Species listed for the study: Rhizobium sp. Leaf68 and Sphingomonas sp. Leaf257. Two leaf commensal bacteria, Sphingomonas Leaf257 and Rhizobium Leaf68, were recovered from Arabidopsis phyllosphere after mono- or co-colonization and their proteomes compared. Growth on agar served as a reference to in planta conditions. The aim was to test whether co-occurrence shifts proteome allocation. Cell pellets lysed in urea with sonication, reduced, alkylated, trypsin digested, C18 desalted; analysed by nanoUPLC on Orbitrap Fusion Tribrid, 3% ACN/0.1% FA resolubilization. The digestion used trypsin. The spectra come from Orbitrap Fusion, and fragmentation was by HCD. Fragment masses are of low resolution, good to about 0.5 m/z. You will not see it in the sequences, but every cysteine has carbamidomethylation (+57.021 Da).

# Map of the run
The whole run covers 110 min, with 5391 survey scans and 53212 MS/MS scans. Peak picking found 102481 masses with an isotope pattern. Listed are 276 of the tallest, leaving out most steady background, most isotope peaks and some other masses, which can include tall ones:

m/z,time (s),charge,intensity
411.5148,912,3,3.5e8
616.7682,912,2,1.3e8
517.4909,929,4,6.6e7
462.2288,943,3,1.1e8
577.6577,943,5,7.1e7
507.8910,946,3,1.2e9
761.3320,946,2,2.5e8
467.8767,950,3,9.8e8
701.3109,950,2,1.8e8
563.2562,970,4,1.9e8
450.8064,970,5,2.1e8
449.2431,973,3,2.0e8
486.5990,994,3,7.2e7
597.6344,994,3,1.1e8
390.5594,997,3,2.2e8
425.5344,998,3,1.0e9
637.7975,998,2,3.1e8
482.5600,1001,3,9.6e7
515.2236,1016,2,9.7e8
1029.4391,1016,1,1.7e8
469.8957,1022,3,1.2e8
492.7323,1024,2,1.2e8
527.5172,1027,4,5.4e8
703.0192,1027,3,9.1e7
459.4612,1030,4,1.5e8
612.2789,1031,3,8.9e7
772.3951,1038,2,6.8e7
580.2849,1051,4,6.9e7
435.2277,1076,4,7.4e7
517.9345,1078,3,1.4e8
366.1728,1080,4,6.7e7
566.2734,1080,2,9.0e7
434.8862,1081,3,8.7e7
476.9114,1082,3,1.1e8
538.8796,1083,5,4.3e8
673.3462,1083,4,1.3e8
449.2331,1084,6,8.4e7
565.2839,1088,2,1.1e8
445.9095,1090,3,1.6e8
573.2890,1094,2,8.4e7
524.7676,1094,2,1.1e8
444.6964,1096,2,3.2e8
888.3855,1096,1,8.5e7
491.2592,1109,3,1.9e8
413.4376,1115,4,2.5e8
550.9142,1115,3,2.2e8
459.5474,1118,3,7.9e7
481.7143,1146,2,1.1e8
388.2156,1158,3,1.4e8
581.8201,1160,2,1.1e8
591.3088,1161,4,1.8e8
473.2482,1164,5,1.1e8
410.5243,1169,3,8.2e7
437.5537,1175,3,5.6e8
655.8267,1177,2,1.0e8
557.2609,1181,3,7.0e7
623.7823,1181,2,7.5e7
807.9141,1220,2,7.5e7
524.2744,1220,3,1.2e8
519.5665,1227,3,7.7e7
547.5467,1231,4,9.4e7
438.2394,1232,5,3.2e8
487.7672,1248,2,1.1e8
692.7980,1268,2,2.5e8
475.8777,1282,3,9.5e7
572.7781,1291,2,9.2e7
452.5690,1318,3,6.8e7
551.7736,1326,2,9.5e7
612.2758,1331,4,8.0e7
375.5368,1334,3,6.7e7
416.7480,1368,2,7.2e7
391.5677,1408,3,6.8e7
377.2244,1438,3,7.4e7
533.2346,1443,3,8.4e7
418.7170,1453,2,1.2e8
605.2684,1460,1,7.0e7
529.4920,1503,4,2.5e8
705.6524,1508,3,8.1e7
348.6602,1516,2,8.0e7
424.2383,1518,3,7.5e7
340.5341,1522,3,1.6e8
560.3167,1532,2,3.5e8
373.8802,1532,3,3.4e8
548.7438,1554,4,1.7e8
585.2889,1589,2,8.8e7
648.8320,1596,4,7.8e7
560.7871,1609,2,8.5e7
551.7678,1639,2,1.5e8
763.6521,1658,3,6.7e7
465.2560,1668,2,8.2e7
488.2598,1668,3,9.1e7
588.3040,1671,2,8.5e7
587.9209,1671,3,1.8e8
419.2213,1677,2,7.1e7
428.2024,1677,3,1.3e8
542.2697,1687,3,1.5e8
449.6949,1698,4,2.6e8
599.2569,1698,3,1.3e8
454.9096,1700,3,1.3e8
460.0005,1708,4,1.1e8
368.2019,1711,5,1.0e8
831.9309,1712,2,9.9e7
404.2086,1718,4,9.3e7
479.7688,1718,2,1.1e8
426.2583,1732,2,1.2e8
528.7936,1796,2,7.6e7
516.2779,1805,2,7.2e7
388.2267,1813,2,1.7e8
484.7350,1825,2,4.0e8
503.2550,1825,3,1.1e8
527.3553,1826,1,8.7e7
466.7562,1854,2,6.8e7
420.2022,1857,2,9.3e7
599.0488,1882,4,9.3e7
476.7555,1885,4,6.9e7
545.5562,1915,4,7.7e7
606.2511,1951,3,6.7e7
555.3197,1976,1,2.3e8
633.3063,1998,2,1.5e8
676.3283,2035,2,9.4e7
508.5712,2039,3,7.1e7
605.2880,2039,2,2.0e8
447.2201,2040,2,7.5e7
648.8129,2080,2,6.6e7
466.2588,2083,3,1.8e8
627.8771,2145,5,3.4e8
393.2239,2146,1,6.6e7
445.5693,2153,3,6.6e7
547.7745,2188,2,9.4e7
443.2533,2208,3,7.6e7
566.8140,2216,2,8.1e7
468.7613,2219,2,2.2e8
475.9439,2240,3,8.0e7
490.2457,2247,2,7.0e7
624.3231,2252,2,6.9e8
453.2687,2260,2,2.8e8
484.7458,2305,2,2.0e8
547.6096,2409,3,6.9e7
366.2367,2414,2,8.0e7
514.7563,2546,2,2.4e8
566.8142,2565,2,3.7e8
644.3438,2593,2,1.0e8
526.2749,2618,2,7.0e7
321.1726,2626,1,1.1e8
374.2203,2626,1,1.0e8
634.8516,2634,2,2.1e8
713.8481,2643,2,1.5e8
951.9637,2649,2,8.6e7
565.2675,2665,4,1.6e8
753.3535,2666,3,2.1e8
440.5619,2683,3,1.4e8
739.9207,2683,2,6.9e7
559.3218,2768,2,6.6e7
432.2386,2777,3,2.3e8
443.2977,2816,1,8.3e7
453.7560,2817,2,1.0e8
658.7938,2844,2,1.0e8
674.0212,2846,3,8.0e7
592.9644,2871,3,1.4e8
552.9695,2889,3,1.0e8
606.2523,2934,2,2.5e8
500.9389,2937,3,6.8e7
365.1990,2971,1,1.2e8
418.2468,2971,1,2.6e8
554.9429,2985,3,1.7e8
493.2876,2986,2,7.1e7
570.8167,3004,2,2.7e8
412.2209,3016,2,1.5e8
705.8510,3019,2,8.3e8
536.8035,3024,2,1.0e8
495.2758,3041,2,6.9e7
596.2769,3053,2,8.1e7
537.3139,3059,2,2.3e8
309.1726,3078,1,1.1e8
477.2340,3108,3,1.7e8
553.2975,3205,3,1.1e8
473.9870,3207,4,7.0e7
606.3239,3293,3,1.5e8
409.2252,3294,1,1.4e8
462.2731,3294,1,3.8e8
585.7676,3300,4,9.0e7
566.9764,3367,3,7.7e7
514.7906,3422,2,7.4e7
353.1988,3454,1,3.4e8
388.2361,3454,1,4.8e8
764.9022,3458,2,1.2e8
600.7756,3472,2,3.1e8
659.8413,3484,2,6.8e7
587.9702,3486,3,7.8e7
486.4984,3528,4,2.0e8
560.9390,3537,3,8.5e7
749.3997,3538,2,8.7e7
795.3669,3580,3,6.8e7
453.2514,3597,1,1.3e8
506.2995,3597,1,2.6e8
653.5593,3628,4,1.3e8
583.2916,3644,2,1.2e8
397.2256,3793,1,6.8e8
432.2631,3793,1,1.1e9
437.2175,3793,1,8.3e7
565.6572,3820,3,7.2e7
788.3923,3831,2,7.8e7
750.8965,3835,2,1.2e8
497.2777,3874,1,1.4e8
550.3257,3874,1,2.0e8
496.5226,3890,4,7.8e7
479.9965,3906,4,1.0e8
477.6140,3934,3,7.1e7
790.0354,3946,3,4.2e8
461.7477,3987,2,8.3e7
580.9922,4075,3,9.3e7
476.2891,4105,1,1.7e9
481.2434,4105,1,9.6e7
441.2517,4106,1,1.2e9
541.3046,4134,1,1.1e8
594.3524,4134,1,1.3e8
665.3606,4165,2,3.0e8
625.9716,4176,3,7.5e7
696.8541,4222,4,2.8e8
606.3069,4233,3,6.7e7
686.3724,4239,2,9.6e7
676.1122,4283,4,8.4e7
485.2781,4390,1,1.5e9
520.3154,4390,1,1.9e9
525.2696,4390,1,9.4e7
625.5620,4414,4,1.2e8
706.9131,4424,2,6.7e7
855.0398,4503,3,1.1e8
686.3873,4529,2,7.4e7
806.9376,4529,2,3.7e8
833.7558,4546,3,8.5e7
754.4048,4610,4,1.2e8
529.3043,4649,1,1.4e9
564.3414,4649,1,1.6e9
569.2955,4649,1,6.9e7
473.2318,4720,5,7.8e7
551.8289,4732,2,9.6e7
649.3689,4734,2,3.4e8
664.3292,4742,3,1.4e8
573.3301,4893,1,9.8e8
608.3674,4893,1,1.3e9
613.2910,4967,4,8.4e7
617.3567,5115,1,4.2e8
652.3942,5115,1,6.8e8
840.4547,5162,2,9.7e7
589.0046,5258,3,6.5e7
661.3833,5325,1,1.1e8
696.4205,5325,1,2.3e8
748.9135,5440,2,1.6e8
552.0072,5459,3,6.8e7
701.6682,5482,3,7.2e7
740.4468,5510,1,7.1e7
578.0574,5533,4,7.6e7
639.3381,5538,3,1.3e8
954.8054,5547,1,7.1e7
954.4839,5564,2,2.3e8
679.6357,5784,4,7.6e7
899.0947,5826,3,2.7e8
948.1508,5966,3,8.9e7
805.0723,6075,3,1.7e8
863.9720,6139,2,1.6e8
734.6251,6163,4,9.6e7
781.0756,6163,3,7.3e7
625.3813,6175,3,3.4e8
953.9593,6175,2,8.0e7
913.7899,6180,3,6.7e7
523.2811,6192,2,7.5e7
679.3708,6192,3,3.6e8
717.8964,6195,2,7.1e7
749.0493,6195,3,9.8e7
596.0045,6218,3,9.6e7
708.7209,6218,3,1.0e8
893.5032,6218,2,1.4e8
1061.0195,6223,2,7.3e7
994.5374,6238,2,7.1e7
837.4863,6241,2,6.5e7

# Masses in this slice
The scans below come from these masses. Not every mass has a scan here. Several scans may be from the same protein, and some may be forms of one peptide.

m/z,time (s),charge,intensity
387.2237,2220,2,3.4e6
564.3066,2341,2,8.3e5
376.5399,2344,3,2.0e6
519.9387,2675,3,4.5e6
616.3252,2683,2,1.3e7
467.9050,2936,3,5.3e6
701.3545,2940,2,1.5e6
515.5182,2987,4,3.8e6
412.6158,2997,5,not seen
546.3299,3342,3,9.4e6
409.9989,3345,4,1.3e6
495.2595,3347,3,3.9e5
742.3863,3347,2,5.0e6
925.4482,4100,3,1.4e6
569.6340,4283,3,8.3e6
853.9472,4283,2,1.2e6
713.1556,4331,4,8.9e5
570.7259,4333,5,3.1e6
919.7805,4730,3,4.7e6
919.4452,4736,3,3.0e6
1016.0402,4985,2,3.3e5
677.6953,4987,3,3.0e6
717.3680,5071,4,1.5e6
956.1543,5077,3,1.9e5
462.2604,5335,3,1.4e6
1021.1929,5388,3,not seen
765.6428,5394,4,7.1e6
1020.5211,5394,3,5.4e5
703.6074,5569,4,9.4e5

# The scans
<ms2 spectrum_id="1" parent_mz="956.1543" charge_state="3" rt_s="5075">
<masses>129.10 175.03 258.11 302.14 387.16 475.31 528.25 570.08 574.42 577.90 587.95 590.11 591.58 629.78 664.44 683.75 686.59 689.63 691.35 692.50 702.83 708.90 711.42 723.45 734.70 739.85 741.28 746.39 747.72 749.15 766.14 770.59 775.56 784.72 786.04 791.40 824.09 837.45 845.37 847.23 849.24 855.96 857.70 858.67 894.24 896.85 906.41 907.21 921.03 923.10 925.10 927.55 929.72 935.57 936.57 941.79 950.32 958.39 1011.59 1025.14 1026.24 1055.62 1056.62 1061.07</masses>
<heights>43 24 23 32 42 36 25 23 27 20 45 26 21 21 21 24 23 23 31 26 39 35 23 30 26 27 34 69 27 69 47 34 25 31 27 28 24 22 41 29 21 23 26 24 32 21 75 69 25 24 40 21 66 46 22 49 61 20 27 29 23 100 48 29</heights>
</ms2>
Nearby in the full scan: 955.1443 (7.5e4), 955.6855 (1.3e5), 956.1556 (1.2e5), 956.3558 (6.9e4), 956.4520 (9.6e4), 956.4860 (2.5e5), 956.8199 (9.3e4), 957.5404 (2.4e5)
Labelled peaks:
y1-H2O 129.10
b3 302.14
y4 475.31
y5 574.42
y7 746.39
b14(2+) 749.15
b15-H2O(2+) 775.56
b15(2+) 784.72
y8 845.37
b16(2+) 849.24
y24(3+) 855.96
y25(3+) 894.24
b17(2+) 906.41
p-H2O(3+) 950.32
b19(2+) 1011.59
y10 1055.62
y10 13C 1056.62
b20(2+) 1061.07
Proposed peptides: {"VSDLAFHDELAGKLAEDPLVGDVAQEK": "99%"}
Protein: a variant or close relative of ferredoxin--NADP(+) reductase (HKX05_00145, A0A7Y7QWQ4, Sphingomonas sanguinis)

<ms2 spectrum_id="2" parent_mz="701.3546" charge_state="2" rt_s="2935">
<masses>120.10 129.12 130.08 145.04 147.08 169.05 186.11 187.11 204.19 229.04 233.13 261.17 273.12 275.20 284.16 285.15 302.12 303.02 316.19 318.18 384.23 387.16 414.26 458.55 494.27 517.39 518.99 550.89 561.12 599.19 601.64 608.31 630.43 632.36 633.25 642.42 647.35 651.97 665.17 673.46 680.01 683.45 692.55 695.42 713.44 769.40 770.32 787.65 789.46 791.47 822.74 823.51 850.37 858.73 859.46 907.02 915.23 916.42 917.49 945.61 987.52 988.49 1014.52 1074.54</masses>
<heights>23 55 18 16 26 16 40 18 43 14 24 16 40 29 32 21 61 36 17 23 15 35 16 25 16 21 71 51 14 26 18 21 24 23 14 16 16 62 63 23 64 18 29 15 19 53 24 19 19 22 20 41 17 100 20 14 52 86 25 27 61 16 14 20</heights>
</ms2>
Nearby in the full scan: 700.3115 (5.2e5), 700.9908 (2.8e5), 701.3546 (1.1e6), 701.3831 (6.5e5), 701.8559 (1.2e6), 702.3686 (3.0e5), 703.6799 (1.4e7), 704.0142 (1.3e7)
Labelled peaks:
Imm-F 120.10
y1-H2O 129.12
y1 147.08
b2-H2O 169.05
y2-H2O 186.11
y2 204.19
y3 275.20
b3-H2O 284.16
b3 302.12
y9(2+) 494.27
y5 517.39
y10(2+) 550.89
y11(2+) 608.31
y6 632.36
y12(2+) 651.97
p-H2O(2+) 692.55
y7 769.40
y8 916.42
y8 13C 917.49
y9 987.52
y9 13C 988.49
b9 1014.52
Proposed peptides: {"VSDLAFHDELAGK": "99%"}
Protein: ferredoxin--NADP(+) reductase (HKX05_00145, A0A7Y7QWQ4, Sphingomonas sanguinis)

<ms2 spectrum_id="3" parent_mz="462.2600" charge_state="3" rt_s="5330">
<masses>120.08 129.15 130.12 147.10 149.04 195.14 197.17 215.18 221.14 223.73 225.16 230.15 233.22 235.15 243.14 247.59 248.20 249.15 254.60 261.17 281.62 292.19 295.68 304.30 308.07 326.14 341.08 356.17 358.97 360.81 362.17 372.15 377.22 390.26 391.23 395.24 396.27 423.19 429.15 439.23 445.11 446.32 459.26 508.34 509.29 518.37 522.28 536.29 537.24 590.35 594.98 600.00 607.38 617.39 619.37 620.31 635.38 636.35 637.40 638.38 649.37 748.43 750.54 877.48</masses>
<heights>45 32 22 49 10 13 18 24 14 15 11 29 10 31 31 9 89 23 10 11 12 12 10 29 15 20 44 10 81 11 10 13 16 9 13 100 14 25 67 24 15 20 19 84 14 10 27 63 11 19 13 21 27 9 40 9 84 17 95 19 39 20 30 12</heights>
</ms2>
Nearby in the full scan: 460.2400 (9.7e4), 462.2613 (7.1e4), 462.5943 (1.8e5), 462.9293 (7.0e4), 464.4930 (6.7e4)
Labelled peaks:
Imm-F 120.08
y1-H2O 129.15
y1 147.10
b2 197.17
y2-H2O 230.15
y2 248.20
y3-H2O 377.22
b4 391.23
y3 395.24
y3 13C 396.27
b8(2+) 439.23
y4 508.34
y4 13C 509.29
b5 522.28
y10(2+) 594.98
b6-H2O 617.39
b6 635.38
b6 13C 636.35
y5 637.40
y5 13C 638.38
b7 748.43
y6 750.54
b8 877.48
Proposed peptides: {"VPHGMLLEIFTK": "99%"}
Protein: Acetylglutamate kinase (argB, A0ABU5LR57, Sphingomonas sanguinis)

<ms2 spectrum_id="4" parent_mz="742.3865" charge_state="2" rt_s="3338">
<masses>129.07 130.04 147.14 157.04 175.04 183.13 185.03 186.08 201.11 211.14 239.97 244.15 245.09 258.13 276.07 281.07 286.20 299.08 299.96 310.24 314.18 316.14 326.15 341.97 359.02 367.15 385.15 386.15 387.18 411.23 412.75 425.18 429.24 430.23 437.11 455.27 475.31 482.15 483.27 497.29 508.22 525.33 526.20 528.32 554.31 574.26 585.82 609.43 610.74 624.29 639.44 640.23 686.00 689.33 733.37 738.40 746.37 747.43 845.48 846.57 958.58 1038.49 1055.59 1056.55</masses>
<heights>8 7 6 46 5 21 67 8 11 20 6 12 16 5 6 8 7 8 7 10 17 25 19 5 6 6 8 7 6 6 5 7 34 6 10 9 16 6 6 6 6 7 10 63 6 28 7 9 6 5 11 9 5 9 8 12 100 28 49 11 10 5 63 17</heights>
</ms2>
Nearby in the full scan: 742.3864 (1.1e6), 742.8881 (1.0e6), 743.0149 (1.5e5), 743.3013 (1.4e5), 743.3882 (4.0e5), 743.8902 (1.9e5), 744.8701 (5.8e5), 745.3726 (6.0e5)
Compared with scan 1, this peptide measures about 1382.68 Da lighter. Shared peaks include that scan's y4, y5, y7, y8 and y10.
Labelled peaks:
y1-H2O 129.07
y1 147.14
a2 157.04
b2 185.03
y2-H2O 258.13
y2 276.07
a3 286.20
b3 314.18
b4-H2O 411.23
b4 429.24
b4 13C 430.23
y4 475.31
b5-H2O 508.22
b5 526.20
y10(2+) 528.32
y5 574.26
y11(2+) 585.82
b6 639.44
y13(2+) 686.00
y6 689.33
p-H2O(2+) 733.37
b7 738.40
y7 746.37
y7 13C 747.43
y8 845.48
y8 13C 846.57
y9 958.58
y10-NH3 1038.49
y10 1055.59
y10 13C 1056.55
Proposed peptides: {"LAEDPLVGDVAQEK": "99%"}
Protein: a variant or close relative of ferredoxin--NADP(+) reductase (HKX05_00145, A0A7Y7QWQ4, Sphingomonas sanguinis)

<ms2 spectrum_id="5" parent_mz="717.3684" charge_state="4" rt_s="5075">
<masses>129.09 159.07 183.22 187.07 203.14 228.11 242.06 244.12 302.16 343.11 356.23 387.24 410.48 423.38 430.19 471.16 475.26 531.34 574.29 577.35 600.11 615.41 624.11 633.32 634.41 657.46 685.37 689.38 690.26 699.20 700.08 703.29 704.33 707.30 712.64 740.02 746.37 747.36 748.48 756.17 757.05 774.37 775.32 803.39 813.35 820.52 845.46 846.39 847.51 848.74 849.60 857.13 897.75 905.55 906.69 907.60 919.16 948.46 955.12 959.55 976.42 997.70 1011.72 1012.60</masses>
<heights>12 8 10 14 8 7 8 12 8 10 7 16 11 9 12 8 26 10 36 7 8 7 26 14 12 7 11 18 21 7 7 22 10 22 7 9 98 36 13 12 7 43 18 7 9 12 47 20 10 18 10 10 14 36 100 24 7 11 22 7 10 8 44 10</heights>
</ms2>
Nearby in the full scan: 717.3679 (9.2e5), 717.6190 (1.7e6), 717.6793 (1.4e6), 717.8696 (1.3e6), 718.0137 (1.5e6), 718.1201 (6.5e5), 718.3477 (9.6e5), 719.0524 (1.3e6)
Same neutral mass as scan 1, at another charge and at about the same time. The peaks in common include that scan's b3, b17(2+), b19(2+), y4, y5, y7 and y8.
Labelled peaks:
y1-H2O 129.09
a2 159.07
b2 187.07
b3 302.16
a4 or y3-NH3 387.24
y8(2+) 423.38
y4 475.26
y5 574.29
b6-H2O 615.41
b6 633.32
y6 689.38
y7 746.37
y7 13C 747.36
y8 845.46
y8 13C 846.39
b17(2+) 906.69
b18(2+) 955.12
b19(2+) 1011.72
Proposed peptides: {"VSDLAFHDELAGKLAEDPLVGDVAQEK": "99%"}
Protein: a variant or close relative of ferredoxin--NADP(+) reductase (HKX05_00145, A0A7Y7QWQ4, Sphingomonas sanguinis)

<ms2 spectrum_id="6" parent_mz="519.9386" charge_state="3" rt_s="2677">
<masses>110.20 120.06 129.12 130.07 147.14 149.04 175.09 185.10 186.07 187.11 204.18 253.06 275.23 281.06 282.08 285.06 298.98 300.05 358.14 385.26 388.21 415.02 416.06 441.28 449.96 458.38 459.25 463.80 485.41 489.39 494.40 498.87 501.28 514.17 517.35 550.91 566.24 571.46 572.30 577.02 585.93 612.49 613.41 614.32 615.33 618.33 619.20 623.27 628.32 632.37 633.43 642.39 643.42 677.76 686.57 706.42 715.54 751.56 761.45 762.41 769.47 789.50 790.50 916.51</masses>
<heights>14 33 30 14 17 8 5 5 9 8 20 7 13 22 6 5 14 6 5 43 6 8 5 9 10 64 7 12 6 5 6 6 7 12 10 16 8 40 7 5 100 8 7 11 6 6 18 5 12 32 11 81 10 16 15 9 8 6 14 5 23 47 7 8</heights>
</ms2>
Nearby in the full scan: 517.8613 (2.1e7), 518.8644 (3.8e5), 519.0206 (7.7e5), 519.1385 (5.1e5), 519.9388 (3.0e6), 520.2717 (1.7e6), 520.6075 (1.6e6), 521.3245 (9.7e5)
Compared with scan 2, this peptide measures about 156.10 Da heavier. Shared peaks include scan 2's y2, y3, y5, y6, y7, y8, y9(2+) and y10(2+). Shifted by that mass: that scan's b3 to 458.38 (b4 here).
Labelled peaks:
Imm-H 110.20
Imm-F 120.06
a1 or y1-H2O 129.12
y1 147.14
y2 204.18
y3 275.23
y7(2+) 385.26
y4 388.21
b4-NH3 441.28
y8-H2O(2+) 449.96
b4 458.38
b4 13C 459.25
b8(2+) 463.80
y9-H2O(2+) 485.41
y9(2+) 494.40
p-H2O(3+) 514.17
y5 517.35
y10(2+) 550.91
b5 571.46
b5 13C 572.30
b10(2+) 585.93
y6-H2O 614.32
y6 632.37
y6 13C 633.43
b6 or b11(2+) 642.39
b12(2+) 677.76
b13(2+) 706.42
y7 769.47
b7 789.50
b7 13C 790.50
y8 916.51
Proposed peptides: {"RVSDLAFHDELAGK": "99%"}
Protein: ferredoxin--NADP(+) reductase (HKX05_00145, A0A7Y7QWQ4, Sphingomonas sanguinis)

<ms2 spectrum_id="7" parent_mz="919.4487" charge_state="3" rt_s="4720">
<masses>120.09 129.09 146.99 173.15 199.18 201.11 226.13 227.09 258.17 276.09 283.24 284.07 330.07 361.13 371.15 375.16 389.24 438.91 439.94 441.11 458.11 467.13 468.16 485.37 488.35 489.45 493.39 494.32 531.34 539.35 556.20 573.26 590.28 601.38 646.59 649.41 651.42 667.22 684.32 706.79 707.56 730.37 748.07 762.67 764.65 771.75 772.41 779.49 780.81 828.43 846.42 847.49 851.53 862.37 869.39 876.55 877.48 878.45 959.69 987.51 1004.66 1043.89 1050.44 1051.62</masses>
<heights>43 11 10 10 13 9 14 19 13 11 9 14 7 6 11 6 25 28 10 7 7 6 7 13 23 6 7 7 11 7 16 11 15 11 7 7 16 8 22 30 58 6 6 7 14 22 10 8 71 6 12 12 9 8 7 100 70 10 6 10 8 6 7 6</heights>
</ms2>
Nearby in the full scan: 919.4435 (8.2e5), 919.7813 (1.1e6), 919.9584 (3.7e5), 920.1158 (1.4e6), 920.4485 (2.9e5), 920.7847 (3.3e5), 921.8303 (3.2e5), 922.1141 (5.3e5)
Labelled peaks:
Imm-F 120.09
y1-H2O 129.09
y1 146.99
a2 173.15
b2 201.11
b3 258.17
y2 276.09
y3 389.24
y8(2+) 438.91
y4 488.35
y4 13C 489.45
y5 651.42
y13(2+) 667.22
y7 779.49
y15(2+) 780.81
b8 862.37
y8 876.55
y8 13C 877.48
y9-NH3 987.51
y9 1004.66
b10 1050.44
b10 13C 1051.62
Proposed peptides: {"SLGAKFEEMGFPEGSNAQPGAYVIEK": "99%"}
Protein: ferredoxin--NADP(+) reductase (HKX05_00145, A0A7Y7QWQ4, Sphingomonas sanguinis)

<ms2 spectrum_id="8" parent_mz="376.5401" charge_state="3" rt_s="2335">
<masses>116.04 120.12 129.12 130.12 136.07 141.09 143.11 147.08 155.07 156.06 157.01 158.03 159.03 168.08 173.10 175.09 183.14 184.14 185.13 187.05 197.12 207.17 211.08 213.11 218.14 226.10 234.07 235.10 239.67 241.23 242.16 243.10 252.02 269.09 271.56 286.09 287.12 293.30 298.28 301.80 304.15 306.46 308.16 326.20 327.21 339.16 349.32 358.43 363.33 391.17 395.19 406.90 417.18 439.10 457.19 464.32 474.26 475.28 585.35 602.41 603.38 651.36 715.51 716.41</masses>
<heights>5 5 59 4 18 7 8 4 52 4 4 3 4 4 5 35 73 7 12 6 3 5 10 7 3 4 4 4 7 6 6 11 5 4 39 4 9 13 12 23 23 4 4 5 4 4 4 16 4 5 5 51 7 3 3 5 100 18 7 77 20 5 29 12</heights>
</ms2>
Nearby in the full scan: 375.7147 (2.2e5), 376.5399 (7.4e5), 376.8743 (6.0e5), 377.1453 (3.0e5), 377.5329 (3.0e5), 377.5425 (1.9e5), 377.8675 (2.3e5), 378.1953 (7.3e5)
Labelled peaks:
a2 173.10
y1 175.09
b2-H2O 183.14
y7(3+) 271.56
y2-NH3 287.12
y5(2+) 301.80
y2 304.15
y6(2+) 358.43
b4-H2O 395.19
y7(2+) 406.90
y3 417.18
y4-NH3 457.19
y8(2+) 464.32
y4 474.26
y4 13C 475.28
y5 602.41
y5 13C 603.38
y6 715.51
y6 13C 716.41
Proposed peptides: {"EADPLKGIER": "99%"}
Protein: Acetylglutamate kinase (argB, A0ABU5LR57, Sphingomonas sanguinis)

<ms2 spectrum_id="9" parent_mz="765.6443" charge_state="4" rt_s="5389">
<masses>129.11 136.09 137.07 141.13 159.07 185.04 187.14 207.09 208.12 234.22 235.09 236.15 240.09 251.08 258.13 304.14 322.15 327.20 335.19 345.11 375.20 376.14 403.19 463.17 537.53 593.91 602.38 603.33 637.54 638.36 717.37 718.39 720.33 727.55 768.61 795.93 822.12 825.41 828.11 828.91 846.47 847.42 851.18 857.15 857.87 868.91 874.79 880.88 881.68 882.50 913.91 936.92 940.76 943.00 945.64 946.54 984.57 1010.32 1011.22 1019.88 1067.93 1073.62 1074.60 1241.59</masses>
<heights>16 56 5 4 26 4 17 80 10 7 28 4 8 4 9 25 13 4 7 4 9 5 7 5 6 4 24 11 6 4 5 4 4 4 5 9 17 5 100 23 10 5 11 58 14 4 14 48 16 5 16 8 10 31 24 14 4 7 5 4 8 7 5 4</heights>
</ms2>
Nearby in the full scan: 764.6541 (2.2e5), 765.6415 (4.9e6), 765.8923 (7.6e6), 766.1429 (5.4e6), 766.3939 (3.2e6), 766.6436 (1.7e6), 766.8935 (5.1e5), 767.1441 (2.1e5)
Labelled peaks:
y1-H2O 129.11
Imm-Y 136.09
a2 207.09
y2 234.22
b2 235.09
b3-H2O 304.14
b3 322.15
y3 335.19
b4-H2O 403.19
y10(2+) 537.53
y11(2+) 593.91
y6 602.38
y6 13C 603.33
y12(2+) 637.54
y7 717.37
y22(3+) 828.11
y8 846.47
y8 13C 847.42
y23(3+) 857.15
y25(3+) 913.91
y9 or y17(2+) 945.64
y18(2+) 1010.32
y19(2+) 1067.93
y10 1073.62
y10 13C 1074.60
Proposed peptides: {"AYSVASPSYDEKLDFLSIKVEDGPLTSK": "99%"}
Protein: ferredoxin--NADP(+) reductase (HKX05_00145, A0A7Y7QWQ4, Sphingomonas sanguinis)

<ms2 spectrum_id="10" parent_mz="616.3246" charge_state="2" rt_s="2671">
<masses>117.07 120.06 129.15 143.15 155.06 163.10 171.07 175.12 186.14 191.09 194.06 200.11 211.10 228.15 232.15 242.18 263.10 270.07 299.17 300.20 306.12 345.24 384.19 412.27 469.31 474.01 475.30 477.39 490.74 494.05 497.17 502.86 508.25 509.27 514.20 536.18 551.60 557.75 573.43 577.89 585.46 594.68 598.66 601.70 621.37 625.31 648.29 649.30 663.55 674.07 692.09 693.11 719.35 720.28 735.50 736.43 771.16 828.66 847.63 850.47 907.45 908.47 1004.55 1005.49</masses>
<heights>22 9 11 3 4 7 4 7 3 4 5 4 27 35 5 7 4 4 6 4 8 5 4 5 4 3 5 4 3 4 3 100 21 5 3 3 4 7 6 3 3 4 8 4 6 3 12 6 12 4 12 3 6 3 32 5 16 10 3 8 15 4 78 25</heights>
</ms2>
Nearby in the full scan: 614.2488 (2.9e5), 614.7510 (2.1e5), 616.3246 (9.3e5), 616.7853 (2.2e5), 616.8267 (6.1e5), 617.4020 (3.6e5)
Labelled peaks:
y1 175.12
a2 200.11
b2-NH3 211.10
b2 228.15
y2 232.15
y3 345.24
b5 497.17
y9(2+) 502.86
y4 508.25
y4 13C 509.27
y5 621.37
y6 735.50
y6 13C 736.43
y7 850.47
y8 907.45
y8 13C 908.47
y9 1004.55
y9 13C 1005.49
Proposed peptides: {"VQPGDNIYLGR": "99%"}
Protein: ferredoxin--NADP(+) reductase (HKX05_00145, A0A7Y7QWQ4, Sphingomonas sanguinis)

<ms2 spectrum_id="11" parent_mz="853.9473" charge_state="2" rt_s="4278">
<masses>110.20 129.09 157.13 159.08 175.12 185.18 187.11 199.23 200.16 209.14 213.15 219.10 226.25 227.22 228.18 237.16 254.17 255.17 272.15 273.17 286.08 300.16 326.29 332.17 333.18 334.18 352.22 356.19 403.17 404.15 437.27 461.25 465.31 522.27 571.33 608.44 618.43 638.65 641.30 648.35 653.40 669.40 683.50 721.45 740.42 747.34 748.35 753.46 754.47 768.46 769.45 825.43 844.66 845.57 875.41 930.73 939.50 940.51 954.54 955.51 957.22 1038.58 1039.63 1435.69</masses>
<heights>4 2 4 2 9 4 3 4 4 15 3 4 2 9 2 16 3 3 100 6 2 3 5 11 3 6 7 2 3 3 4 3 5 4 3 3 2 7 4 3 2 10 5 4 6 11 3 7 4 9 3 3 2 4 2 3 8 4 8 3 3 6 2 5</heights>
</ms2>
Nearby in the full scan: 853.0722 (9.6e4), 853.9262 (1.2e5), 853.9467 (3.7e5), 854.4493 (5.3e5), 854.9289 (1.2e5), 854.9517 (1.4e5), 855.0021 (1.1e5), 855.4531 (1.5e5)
Labelled peaks:
y1-H2O 157.13
y1 175.12
a2 209.14
b2-H2O 219.10
b2 237.16
y2-H2O 254.17
y2-NH3 255.17
y2 272.15
b3-H2O 334.18
b3 352.22
a4 437.27
b4 465.31
b5 522.27
a6 641.30
b6 669.40
a7 740.42
y7 753.46
y7 13C 754.47
b7 768.46
b7 13C 769.45
b8 825.43
y9 939.50
y9 13C 940.51
b9 954.54
b9 13C 955.51
y10 1038.58
y10 13C 1039.63
b14 1435.69
Proposed peptides: {"HVDLGFVGEPVAVDPR": "99%"}
Protein: Acetylglutamate kinase (argB, A0ABU5LR57, Sphingomonas sanguinis)

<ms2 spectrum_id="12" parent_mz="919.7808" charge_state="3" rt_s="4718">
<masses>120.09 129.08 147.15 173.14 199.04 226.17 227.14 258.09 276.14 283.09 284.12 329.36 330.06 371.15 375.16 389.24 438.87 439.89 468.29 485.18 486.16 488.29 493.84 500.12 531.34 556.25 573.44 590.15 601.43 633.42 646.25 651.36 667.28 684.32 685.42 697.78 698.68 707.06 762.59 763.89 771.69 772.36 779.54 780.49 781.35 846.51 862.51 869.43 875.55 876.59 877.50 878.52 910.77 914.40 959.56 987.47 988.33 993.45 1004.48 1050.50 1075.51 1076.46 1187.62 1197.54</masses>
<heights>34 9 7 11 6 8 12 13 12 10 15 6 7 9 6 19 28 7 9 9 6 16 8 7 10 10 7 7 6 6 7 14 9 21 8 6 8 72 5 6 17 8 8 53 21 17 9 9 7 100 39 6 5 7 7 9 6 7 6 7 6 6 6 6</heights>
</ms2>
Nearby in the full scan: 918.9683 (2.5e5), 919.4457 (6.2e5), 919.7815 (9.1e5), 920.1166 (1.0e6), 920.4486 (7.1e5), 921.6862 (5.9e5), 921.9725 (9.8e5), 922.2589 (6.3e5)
Labelled peaks:
Imm-F 120.09
y1-H2O 129.08
y1 147.15
a2 173.14
b3 258.09
y2 276.14
y3-H2O 371.15
y3 389.24
y8(2+) 438.87
y4 488.29
y5-H2O 633.42
y5 651.36
y13(2+) 667.28
y7 779.54
y15(2+) 780.49
b8 862.51
y8 876.59
y8 13C 877.50
y9-NH3 987.47
y9-NH3 13C 988.33
b9 993.45
y9 1004.48
b10 1050.50
y10 1075.51
b11 1197.54
Proposed peptides: {"SLGAKFEEMGFPEGSNAQPGAYVIEK selected as M+1": "99%"}
Protein: ferredoxin--NADP(+) reductase (HKX05_00145, A0A7Y7QWQ4, Sphingomonas sanguinis)

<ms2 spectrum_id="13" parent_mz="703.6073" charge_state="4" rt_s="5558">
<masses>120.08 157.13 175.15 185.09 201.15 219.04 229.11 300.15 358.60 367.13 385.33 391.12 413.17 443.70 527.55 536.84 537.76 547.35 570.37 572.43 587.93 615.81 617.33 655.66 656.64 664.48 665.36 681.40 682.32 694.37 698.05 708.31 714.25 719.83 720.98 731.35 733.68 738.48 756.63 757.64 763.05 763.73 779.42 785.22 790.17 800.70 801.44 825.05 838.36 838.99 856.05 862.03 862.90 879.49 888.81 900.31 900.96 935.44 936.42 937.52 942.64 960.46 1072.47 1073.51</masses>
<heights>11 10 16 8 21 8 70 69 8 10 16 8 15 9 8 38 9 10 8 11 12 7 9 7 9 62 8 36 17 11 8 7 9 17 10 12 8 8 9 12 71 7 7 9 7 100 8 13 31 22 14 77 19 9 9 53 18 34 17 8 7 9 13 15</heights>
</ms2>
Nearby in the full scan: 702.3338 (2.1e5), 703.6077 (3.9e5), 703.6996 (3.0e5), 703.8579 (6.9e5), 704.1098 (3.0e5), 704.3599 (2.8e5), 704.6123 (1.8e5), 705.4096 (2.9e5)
Labelled peaks:
Imm-F 120.08
y1-H2O 157.13
y1 175.15
a2 201.15
b2 229.11
b3 300.15
y3 391.12
b4 413.17
y9(2+) 536.84
y10(2+) 572.43
y11(2+) 615.81
y5 617.33
y12(2+) 664.48
y19(3+) 681.40
y6-NH3 714.25
y20(3+) 719.83
y6 731.35
y21(3+) 763.05
y15(2+) 785.22
y22(3+) 800.70
y23(3+) 838.36
y25(3+) 900.31
y8 935.44
y8 13C 936.42
y9 1072.47
Proposed peptides: {"IDALIEDGRLFAGLPSAHGFNPETDR": "99%"}
Protein: ferredoxin--NADP(+) reductase (HKX05_00145, A0A7Y7QWQ4, Sphingomonas sanguinis)

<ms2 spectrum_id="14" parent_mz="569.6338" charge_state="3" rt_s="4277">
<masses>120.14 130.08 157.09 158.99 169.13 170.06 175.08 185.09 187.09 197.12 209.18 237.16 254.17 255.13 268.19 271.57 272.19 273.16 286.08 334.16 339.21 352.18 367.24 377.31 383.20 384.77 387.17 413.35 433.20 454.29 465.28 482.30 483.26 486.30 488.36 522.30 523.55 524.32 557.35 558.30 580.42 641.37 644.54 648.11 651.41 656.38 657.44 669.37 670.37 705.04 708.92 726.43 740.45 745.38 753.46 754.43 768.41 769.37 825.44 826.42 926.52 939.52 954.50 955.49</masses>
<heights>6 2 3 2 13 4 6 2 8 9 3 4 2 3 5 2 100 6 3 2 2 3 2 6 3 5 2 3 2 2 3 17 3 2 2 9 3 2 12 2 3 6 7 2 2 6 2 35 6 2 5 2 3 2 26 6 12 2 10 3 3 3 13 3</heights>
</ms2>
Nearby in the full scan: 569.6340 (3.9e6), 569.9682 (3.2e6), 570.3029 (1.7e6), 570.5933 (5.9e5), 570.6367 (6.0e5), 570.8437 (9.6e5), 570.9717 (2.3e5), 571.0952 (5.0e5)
Same neutral mass as scan 11, in a different charge state and at about the same time. Shared peaks include scan 11's b6, b7, b8, b9, y1, y2, y7 and y9.
Labelled peaks:
Imm-F 120.14
y1-H2O 157.09
y1 175.08
a2 209.18
b2 237.16
y2-NH3 255.13
y2 272.19
b3 352.18
y7(2+) 377.31
b7(2+) 384.77
b8(2+) 413.35
b4 465.28
b5 522.30
y5 557.35
y5 13C 558.30
a6 641.37
y6 656.38
y6 13C 657.44
b6 669.37
b6 13C 670.37
a7 740.45
y7 753.46
y7 13C 754.43
b7 768.41
b7 13C 769.37
b8 825.44
b8 13C 826.42
y9 939.52
b9 954.50
b9 13C 955.49
Proposed peptides: {"HVDLGFVGEPVAVDPR": "99%"}
Protein: Acetylglutamate kinase (argB, A0ABU5LR57, Sphingomonas sanguinis)

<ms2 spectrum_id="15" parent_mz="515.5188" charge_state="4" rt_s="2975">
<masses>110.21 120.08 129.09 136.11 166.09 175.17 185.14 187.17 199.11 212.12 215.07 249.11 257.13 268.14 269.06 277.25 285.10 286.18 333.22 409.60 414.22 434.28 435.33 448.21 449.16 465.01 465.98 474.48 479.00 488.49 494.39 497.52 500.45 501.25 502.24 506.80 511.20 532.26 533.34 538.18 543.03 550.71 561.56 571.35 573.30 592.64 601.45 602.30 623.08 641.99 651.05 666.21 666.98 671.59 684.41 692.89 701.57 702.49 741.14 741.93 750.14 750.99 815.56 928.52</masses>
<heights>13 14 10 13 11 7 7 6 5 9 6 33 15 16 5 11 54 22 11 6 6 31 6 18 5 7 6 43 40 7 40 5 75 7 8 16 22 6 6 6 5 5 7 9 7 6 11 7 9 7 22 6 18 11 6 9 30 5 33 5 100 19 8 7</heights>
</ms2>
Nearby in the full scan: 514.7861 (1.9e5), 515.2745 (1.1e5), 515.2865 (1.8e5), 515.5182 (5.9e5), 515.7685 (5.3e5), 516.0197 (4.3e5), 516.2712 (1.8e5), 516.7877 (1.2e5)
Labelled peaks:
Imm-H 110.21
Imm-F 120.08
Imm-Y 136.11
y1 175.17
a2 257.13
b2 285.10
y3 333.22
y4 434.28
y4 13C 435.33
b3 448.21
b3 13C 449.16
y13(3+) 500.45
p-H2O(4+) 511.20
y9(2+) 550.71
y5 571.35
y10(2+) 601.45
b10(2+) 623.08
y11(2+) 651.05
b11(2+) 671.59
y12(2+) 701.57
y13(2+) 750.14
y7 815.56
Proposed peptides: {"FHYIPTVTREPFHTTGR": "99%"}
Protein: ferredoxin--NADP(+) reductase (HKX05_00145, A0A7Y7QWQ4, Sphingomonas sanguinis)

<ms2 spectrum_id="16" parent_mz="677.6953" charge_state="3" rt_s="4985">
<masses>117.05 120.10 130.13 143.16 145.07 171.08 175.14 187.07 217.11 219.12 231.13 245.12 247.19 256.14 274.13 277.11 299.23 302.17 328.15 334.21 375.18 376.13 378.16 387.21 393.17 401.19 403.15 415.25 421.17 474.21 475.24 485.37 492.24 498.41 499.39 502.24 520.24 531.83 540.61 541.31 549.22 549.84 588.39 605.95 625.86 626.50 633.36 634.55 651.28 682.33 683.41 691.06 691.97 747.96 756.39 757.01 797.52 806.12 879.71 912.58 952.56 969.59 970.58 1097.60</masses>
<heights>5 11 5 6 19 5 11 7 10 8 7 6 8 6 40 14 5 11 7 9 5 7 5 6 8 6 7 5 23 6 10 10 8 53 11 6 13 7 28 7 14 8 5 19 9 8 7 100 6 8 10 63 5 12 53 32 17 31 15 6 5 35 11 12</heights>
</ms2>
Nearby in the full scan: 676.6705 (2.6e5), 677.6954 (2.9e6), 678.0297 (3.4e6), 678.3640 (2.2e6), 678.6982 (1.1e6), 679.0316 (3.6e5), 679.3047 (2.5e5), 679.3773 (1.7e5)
Labelled peaks:
a2 117.05
Imm-F 120.10
b2 145.07
y1 175.14
b3-H2O 256.14
b3 274.13
a4 393.17
y3 401.19
b4-H2O 403.15
b4 421.17
y9(2+) 485.37
a5 492.24
y4 498.41
y4 13C 499.39
b5-H2O 502.24
b5 520.24
y10(2+) 549.22
y11(2+) 605.95
y5 626.50
b6-H2O 633.36
y12(2+) 634.55
b6 651.28
y6 683.41
y13(2+) 691.06
y14(2+) 756.39
y7 797.52
y15(2+) 806.12
y16(2+) 879.71
y8 912.58
y9-NH3 952.56
y9 969.59
y9 13C 970.58
y10 1097.60
Proposed peptides: {"SGEFVMIGLQGDNGKPLLR": "99%"}
Protein: ferredoxin--NADP(+) reductase (HKX05_00145, A0A7Y7QWQ4, Sphingomonas sanguinis)

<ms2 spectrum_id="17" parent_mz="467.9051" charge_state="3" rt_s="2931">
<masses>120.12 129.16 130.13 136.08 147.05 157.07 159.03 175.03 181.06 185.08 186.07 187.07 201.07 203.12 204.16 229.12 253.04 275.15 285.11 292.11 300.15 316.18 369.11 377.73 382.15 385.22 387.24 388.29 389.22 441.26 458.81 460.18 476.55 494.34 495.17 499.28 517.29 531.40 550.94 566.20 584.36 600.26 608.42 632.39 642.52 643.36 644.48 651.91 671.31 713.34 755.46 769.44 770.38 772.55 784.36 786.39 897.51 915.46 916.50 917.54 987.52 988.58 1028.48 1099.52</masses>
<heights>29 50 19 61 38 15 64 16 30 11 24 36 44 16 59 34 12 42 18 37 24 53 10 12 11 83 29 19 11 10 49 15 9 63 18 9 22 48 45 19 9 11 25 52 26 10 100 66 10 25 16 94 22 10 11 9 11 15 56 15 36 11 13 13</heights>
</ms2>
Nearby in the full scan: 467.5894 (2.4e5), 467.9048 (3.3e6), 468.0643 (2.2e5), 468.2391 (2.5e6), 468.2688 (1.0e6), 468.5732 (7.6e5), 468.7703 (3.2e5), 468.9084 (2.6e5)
Same neutral mass as scan 2, in a different charge state and at about the same time. Recurring here: that scan's y6, y7, y8, y9, y9(2+), y10(2+), y11(2+) and y12(2+).
Labelled peaks:
Imm-F 120.12
y1-H2O 129.16
y1 147.05
a2 159.03
b2 187.07
y2 204.16
y3 275.15
y7(2+) 385.22
a4 387.24
y4 388.29
y8(2+) 458.81
y9(2+) 494.34
y5 517.29
y10(2+) 550.94
y11(2+) 608.42
y6 632.39
y12(2+) 651.91
y7 769.44
y8 916.50
y8 13C 917.54
y9 987.52
y9 13C 988.58
Proposed peptides: {"VSDLAFHDELAGK": "99%"}
Protein: ferredoxin--NADP(+) reductase (HKX05_00145, A0A7Y7QWQ4, Sphingomonas sanguinis)

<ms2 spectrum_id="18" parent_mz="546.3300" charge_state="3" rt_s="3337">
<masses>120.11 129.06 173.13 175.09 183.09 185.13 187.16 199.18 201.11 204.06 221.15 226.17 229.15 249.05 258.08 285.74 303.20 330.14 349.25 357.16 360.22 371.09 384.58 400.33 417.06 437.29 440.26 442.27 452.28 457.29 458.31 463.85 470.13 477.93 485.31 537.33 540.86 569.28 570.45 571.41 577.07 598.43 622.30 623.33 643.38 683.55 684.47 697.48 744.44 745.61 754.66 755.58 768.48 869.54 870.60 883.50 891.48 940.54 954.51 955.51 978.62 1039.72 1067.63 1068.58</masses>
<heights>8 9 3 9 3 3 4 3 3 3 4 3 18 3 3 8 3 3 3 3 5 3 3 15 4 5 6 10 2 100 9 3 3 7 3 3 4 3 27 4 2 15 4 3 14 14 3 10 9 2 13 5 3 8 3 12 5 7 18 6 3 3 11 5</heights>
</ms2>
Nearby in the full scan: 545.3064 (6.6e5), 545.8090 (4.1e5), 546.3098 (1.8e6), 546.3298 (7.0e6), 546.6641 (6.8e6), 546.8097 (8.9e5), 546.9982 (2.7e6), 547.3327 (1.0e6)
Labelled peaks:
y1 175.09
b2 226.17
y4(2+) 229.15
y5(2+) 285.74
y2 303.20
b7(2+) 349.25
y3 360.22
y4-NH3 440.26
b9(2+) 442.27
y4 457.29
y4 13C 458.31
b10(2+) 477.93
b5 485.31
y5 570.45
y5 13C 571.41
y11(2+) 577.07
b6 598.43
y6 683.55
y6 13C 684.47
b7 697.48
y7 754.66
y7 13C 755.58
b8 768.48
y8 869.54
y8 13C 870.60
b9 883.50
y9 940.54
b10 954.51
b10 13C 955.51
y10 1039.72
b11 1067.63
b11 13C 1068.58
Proposed peptides: {"KPTGTLVADALLPGKR": "99%"}
Protein: ferredoxin--NADP(+) reductase (HKX05_00145, A0A7Y7QWQ4, Sphingomonas sanguinis)

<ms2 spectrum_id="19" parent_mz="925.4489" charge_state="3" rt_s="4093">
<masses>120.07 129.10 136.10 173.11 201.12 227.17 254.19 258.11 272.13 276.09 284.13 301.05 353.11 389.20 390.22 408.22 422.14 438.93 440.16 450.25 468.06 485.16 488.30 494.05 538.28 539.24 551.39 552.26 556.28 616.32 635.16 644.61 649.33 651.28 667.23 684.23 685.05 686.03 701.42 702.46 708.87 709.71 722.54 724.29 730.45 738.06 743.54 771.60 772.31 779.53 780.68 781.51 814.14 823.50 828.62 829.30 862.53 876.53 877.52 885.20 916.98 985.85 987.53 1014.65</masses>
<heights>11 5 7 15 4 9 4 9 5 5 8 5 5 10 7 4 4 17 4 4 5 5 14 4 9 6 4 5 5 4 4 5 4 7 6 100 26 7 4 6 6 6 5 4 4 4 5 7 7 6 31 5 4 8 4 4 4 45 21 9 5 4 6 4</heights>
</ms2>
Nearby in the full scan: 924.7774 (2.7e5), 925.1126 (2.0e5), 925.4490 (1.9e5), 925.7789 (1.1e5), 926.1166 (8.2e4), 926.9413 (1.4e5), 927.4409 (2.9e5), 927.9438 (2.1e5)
Labelled peaks:
Imm-F 120.07
y1-H2O 129.10
Imm-Y 136.10
a2 173.11
b2 201.12
b3 258.11
y2 276.09
y3 389.20
y8(2+) 438.93
y4 488.30
y10(2+) 538.28
y5 651.28
y7 779.53
y15(2+) 780.68
b8 862.53
y8 876.53
y8 13C 877.52
b17(2+) 885.20
y9-NH3 987.53
Proposed peptides: {"SLGAKFEEM(+15.99)GFPEGSNAQPGAYVIEK selected as M+2": "98%"}
Protein: ferredoxin--NADP(+) reductase (HKX05_00145, A0A7Y7QWQ4, Sphingomonas sanguinis)

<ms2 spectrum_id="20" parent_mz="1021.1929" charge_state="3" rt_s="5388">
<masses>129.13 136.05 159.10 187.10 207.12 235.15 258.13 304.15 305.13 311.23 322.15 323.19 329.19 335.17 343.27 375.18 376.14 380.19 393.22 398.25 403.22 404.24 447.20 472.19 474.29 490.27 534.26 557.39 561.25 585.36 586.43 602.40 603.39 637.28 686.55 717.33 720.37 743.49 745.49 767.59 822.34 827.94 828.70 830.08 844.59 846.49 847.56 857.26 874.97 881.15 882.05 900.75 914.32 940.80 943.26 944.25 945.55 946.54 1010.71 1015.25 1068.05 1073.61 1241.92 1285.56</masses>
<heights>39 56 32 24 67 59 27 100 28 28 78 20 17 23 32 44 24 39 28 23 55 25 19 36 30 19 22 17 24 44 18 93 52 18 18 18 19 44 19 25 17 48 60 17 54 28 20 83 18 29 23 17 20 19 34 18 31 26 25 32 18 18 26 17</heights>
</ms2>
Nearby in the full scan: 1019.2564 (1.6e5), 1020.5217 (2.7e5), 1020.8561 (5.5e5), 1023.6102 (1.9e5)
Labelled peaks:
y1-H2O 129.13
Imm-Y 136.05
a2 207.12
b2 235.15
b3-H2O 304.15
b3 322.15
y3 335.17
a4 393.22
b4-H2O 403.22
b5-H2O 474.29
b6-H2O 561.25
y6 602.40
y7 717.33
b8-H2O 745.49
y14(2+) 767.59
y22(3+) 827.94
y8 846.49
y23(3+) 857.26
y9 945.55
y19(2+) 1068.05
y10 1073.61
Proposed peptides: {"AYSVASPSYDEKLDFLSIKVEDGPLTSK selected as M+2": "90%"}
Protein: ferredoxin--NADP(+) reductase (HKX05_00145, A0A7Y7QWQ4, Sphingomonas sanguinis)

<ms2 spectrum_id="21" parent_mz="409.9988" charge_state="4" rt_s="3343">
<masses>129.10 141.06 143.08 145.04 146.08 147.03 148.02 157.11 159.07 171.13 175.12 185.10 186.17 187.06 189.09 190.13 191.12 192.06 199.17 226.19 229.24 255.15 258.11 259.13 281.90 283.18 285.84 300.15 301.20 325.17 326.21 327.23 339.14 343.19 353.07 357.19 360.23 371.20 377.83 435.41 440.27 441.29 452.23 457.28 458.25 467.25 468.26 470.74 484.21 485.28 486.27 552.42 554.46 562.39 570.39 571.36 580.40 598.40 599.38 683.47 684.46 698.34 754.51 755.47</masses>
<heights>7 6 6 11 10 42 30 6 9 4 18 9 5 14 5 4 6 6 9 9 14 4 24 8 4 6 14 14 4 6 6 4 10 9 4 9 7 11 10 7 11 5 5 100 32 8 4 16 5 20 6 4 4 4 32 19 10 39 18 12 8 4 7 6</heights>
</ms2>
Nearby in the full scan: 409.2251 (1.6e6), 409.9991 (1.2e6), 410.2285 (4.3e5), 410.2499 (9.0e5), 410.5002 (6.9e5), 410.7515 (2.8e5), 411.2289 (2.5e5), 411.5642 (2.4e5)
Same neutral mass as scan 18, at another charge and at about the same time. Shared peaks include that scan's y1, y3, y4, y4(2+), y5, y5(2+), y6 and y7.
Labelled peaks:
y1-H2O 157.11
y1 175.12
b2 226.19
y4(2+) 229.24
y5(2+) 285.84
b6(2+) 300.15
y3-NH3 343.19
y3 360.23
y7(2+) 377.83
y8(2+) 435.41
y4-NH3 440.27
y4-NH3 13C 441.29
y4 457.28
y4 13C 458.25
b5-H2O 467.25
y9(2+) 470.74
b5 485.28
b5 13C 486.27
y5-H2O 552.42
y5 570.39
b6-H2O 580.40
b6 598.40
b6 13C 599.38
y6 683.47
y7 754.51
Proposed peptides: {"KPTGTLVADALLPGKR": "99%"}
Protein: ferredoxin--NADP(+) reductase (HKX05_00145, A0A7Y7QWQ4, Sphingomonas sanguinis)

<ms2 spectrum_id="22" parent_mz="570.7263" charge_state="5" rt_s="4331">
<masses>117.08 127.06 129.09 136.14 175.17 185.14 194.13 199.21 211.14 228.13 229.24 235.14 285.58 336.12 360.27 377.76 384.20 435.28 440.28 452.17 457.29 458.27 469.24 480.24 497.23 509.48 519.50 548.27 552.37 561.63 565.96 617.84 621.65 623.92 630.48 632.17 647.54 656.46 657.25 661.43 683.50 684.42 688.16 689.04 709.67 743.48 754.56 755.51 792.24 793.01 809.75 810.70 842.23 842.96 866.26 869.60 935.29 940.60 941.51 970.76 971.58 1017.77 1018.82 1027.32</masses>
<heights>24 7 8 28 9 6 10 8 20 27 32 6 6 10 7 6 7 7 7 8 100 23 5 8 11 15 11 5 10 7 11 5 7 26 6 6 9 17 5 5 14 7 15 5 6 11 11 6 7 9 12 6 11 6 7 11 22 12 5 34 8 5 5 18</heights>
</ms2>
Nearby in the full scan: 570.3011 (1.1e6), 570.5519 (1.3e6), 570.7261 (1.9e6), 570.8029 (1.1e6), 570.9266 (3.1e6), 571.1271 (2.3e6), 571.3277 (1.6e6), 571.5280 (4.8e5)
Compared with scan 18, the neutral mass is about 1212.63 Da heavier. Recurring here: that scan's y1, y3, y4, y4(2+), y6, y7, y8 and y9.
Labelled peaks:
Imm-Y 136.14
y1 175.17
b2-NH3 211.14
b2 228.13
y4(2+) 229.24
y3 360.27
y7(2+) 377.76
y8(2+) 435.28
y4-NH3 440.28
y4 457.29
y4 13C 458.27
a5 469.24
b5-NH3 480.24
b5 497.23
y5-H2O 552.37
y6 683.50
y6 13C 684.42
y7 754.56
y7 13C 755.51
y8 869.60
y9 940.60
y9 13C 941.51
Proposed peptides: {"VQPGDNIYLGRKPTGTLVADALLPGKR": "99%"}
Protein: ferredoxin--NADP(+) reductase (HKX05_00145, A0A7Y7QWQ4, Sphingomonas sanguinis)

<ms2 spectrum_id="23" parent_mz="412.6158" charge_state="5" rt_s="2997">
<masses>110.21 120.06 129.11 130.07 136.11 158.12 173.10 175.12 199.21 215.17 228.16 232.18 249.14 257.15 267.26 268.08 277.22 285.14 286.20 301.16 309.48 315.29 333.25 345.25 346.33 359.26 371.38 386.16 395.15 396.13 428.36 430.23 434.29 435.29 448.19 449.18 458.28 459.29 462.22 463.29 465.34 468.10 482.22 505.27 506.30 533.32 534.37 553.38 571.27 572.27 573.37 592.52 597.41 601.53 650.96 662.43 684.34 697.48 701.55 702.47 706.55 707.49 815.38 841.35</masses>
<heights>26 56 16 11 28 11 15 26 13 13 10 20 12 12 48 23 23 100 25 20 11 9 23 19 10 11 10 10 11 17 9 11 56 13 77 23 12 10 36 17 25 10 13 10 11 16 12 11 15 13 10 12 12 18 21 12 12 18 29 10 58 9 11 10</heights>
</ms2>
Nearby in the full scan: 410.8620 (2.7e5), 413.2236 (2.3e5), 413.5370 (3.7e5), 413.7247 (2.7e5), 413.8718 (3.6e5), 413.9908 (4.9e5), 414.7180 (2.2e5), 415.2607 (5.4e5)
The same neutral mass as scan 15, at another charge and at about the same time. Recurring here: that scan's y1, y3, y4, y5, y7, y10(2+), y11(2+) and y12(2+).
Labelled peaks:
Imm-H 110.21
Imm-F 120.06
Imm-Y 136.11
y1-NH3 158.12
y1 175.12
y2-NH3 215.17
y2 232.18
a2 257.15
b2 285.14
y3 333.25
b3-H2O or b7(2+) 430.23
y4 434.29
y4 13C 435.29
b3 448.19
b3 13C 449.18
a4 533.32
y5 571.27
y10(2+) 601.53
y11(2+) 650.96
y12(2+) 701.55
y7 815.38
Proposed peptides: {"FHYIPTVTREPFHTTGR": "99%"}
Protein: ferredoxin--NADP(+) reductase (HKX05_00145, A0A7Y7QWQ4, Sphingomonas sanguinis)

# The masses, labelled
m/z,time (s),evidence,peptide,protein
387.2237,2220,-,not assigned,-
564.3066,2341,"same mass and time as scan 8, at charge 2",EADPLKGIER,argB
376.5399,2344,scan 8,EADPLKGIER,argB
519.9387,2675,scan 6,RVSDLAFHDELAGK,ferredoxin--NADP(+) reductase (A0A7Y7QWQ4)
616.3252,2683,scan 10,VQPGDNIYLGR,ferredoxin--NADP(+) reductase (A0A7Y7QWQ4)
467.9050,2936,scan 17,VSDLAFHDELAGK,ferredoxin--NADP(+) reductase (A0A7Y7QWQ4)
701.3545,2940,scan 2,VSDLAFHDELAGK,ferredoxin--NADP(+) reductase (A0A7Y7QWQ4)
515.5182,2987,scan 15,FHYIPTVTREPFHTTGR,ferredoxin--NADP(+) reductase (A0A7Y7QWQ4)
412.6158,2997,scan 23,FHYIPTVTREPFHTTGR,ferredoxin--NADP(+) reductase (A0A7Y7QWQ4)
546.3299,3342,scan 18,KPTGTLVADALLPGKR,ferredoxin--NADP(+) reductase (A0A7Y7QWQ4)
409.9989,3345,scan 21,KPTGTLVADALLPGKR,ferredoxin--NADP(+) reductase (A0A7Y7QWQ4)
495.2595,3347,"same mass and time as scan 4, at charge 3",LAEDPLVGDVAQEK,a variant or close relative of ferredoxin--NADP(+) reductase (A0A7Y7QWQ4)
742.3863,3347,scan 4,LAEDPLVGDVAQEK,a variant or close relative of ferredoxin--NADP(+) reductase (A0A7Y7QWQ4)
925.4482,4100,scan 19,SLGAKFEEM(+15.99)GFPEGSNAQPGAYVIEK selected as M+2,ferredoxin--NADP(+) reductase (A0A7Y7QWQ4)
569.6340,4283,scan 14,HVDLGFVGEPVAVDPR,argB
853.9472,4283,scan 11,HVDLGFVGEPVAVDPR,argB
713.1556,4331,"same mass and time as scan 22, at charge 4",VQPGDNIYLGRKPTGTLVADALLPGKR,ferredoxin--NADP(+) reductase (A0A7Y7QWQ4)
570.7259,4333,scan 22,VQPGDNIYLGRKPTGTLVADALLPGKR,ferredoxin--NADP(+) reductase (A0A7Y7QWQ4)
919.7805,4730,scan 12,SLGAKFEEMGFPEGSNAQPGAYVIEK selected as M+1,ferredoxin--NADP(+) reductase (A0A7Y7QWQ4)
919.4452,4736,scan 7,SLGAKFEEMGFPEGSNAQPGAYVIEK,ferredoxin--NADP(+) reductase (A0A7Y7QWQ4)
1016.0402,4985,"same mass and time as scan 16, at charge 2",SGEFVMIGLQGDNGKPLLR,ferredoxin--NADP(+) reductase (A0A7Y7QWQ4)
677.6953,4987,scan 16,SGEFVMIGLQGDNGKPLLR,ferredoxin--NADP(+) reductase (A0A7Y7QWQ4)
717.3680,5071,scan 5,VSDLAFHDELAGKLAEDPLVGDVAQEK,a variant or close relative of ferredoxin--NADP(+) reductase (A0A7Y7QWQ4)
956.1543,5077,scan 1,VSDLAFHDELAGKLAEDPLVGDVAQEK,a variant or close relative of ferredoxin--NADP(+) reductase (A0A7Y7QWQ4)
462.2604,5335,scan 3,VPHGMLLEIFTK,argB
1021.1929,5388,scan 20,AYSVASPSYDEKLDFLSIKVEDGPLTSK selected as M+2,ferredoxin--NADP(+) reductase (A0A7Y7QWQ4)
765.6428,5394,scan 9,AYSVASPSYDEKLDFLSIKVEDGPLTSK,ferredoxin--NADP(+) reductase (A0A7Y7QWQ4)
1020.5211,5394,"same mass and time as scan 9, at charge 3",AYSVASPSYDEKLDFLSIKVEDGPLTSK,ferredoxin--NADP(+) reductase (A0A7Y7QWQ4)
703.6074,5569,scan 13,IDALIEDGRLFAGLPSAHGFNPETDR,ferredoxin--NADP(+) reductase (A0A7Y7QWQ4)

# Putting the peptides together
- Scans 1, 2, 4, 5, 6, 7, 9, 10, 12, 13, 15, 16, 17, 18, 19, 20, 21, 22 and 23: 12 peptides of ferredoxin--NADP(+) reductase (HKX05_00145, A0A7Y7QWQ4, Sphingomonas sanguinis) or of its close relatives.
- Scans 3, 8, 11 and 14: 3 peptides of Acetylglutamate kinase (argB, A0ABU5LR57, Sphingomonas sanguinis). These scans cover residues 145-170 and 279-290 of its 299 residues.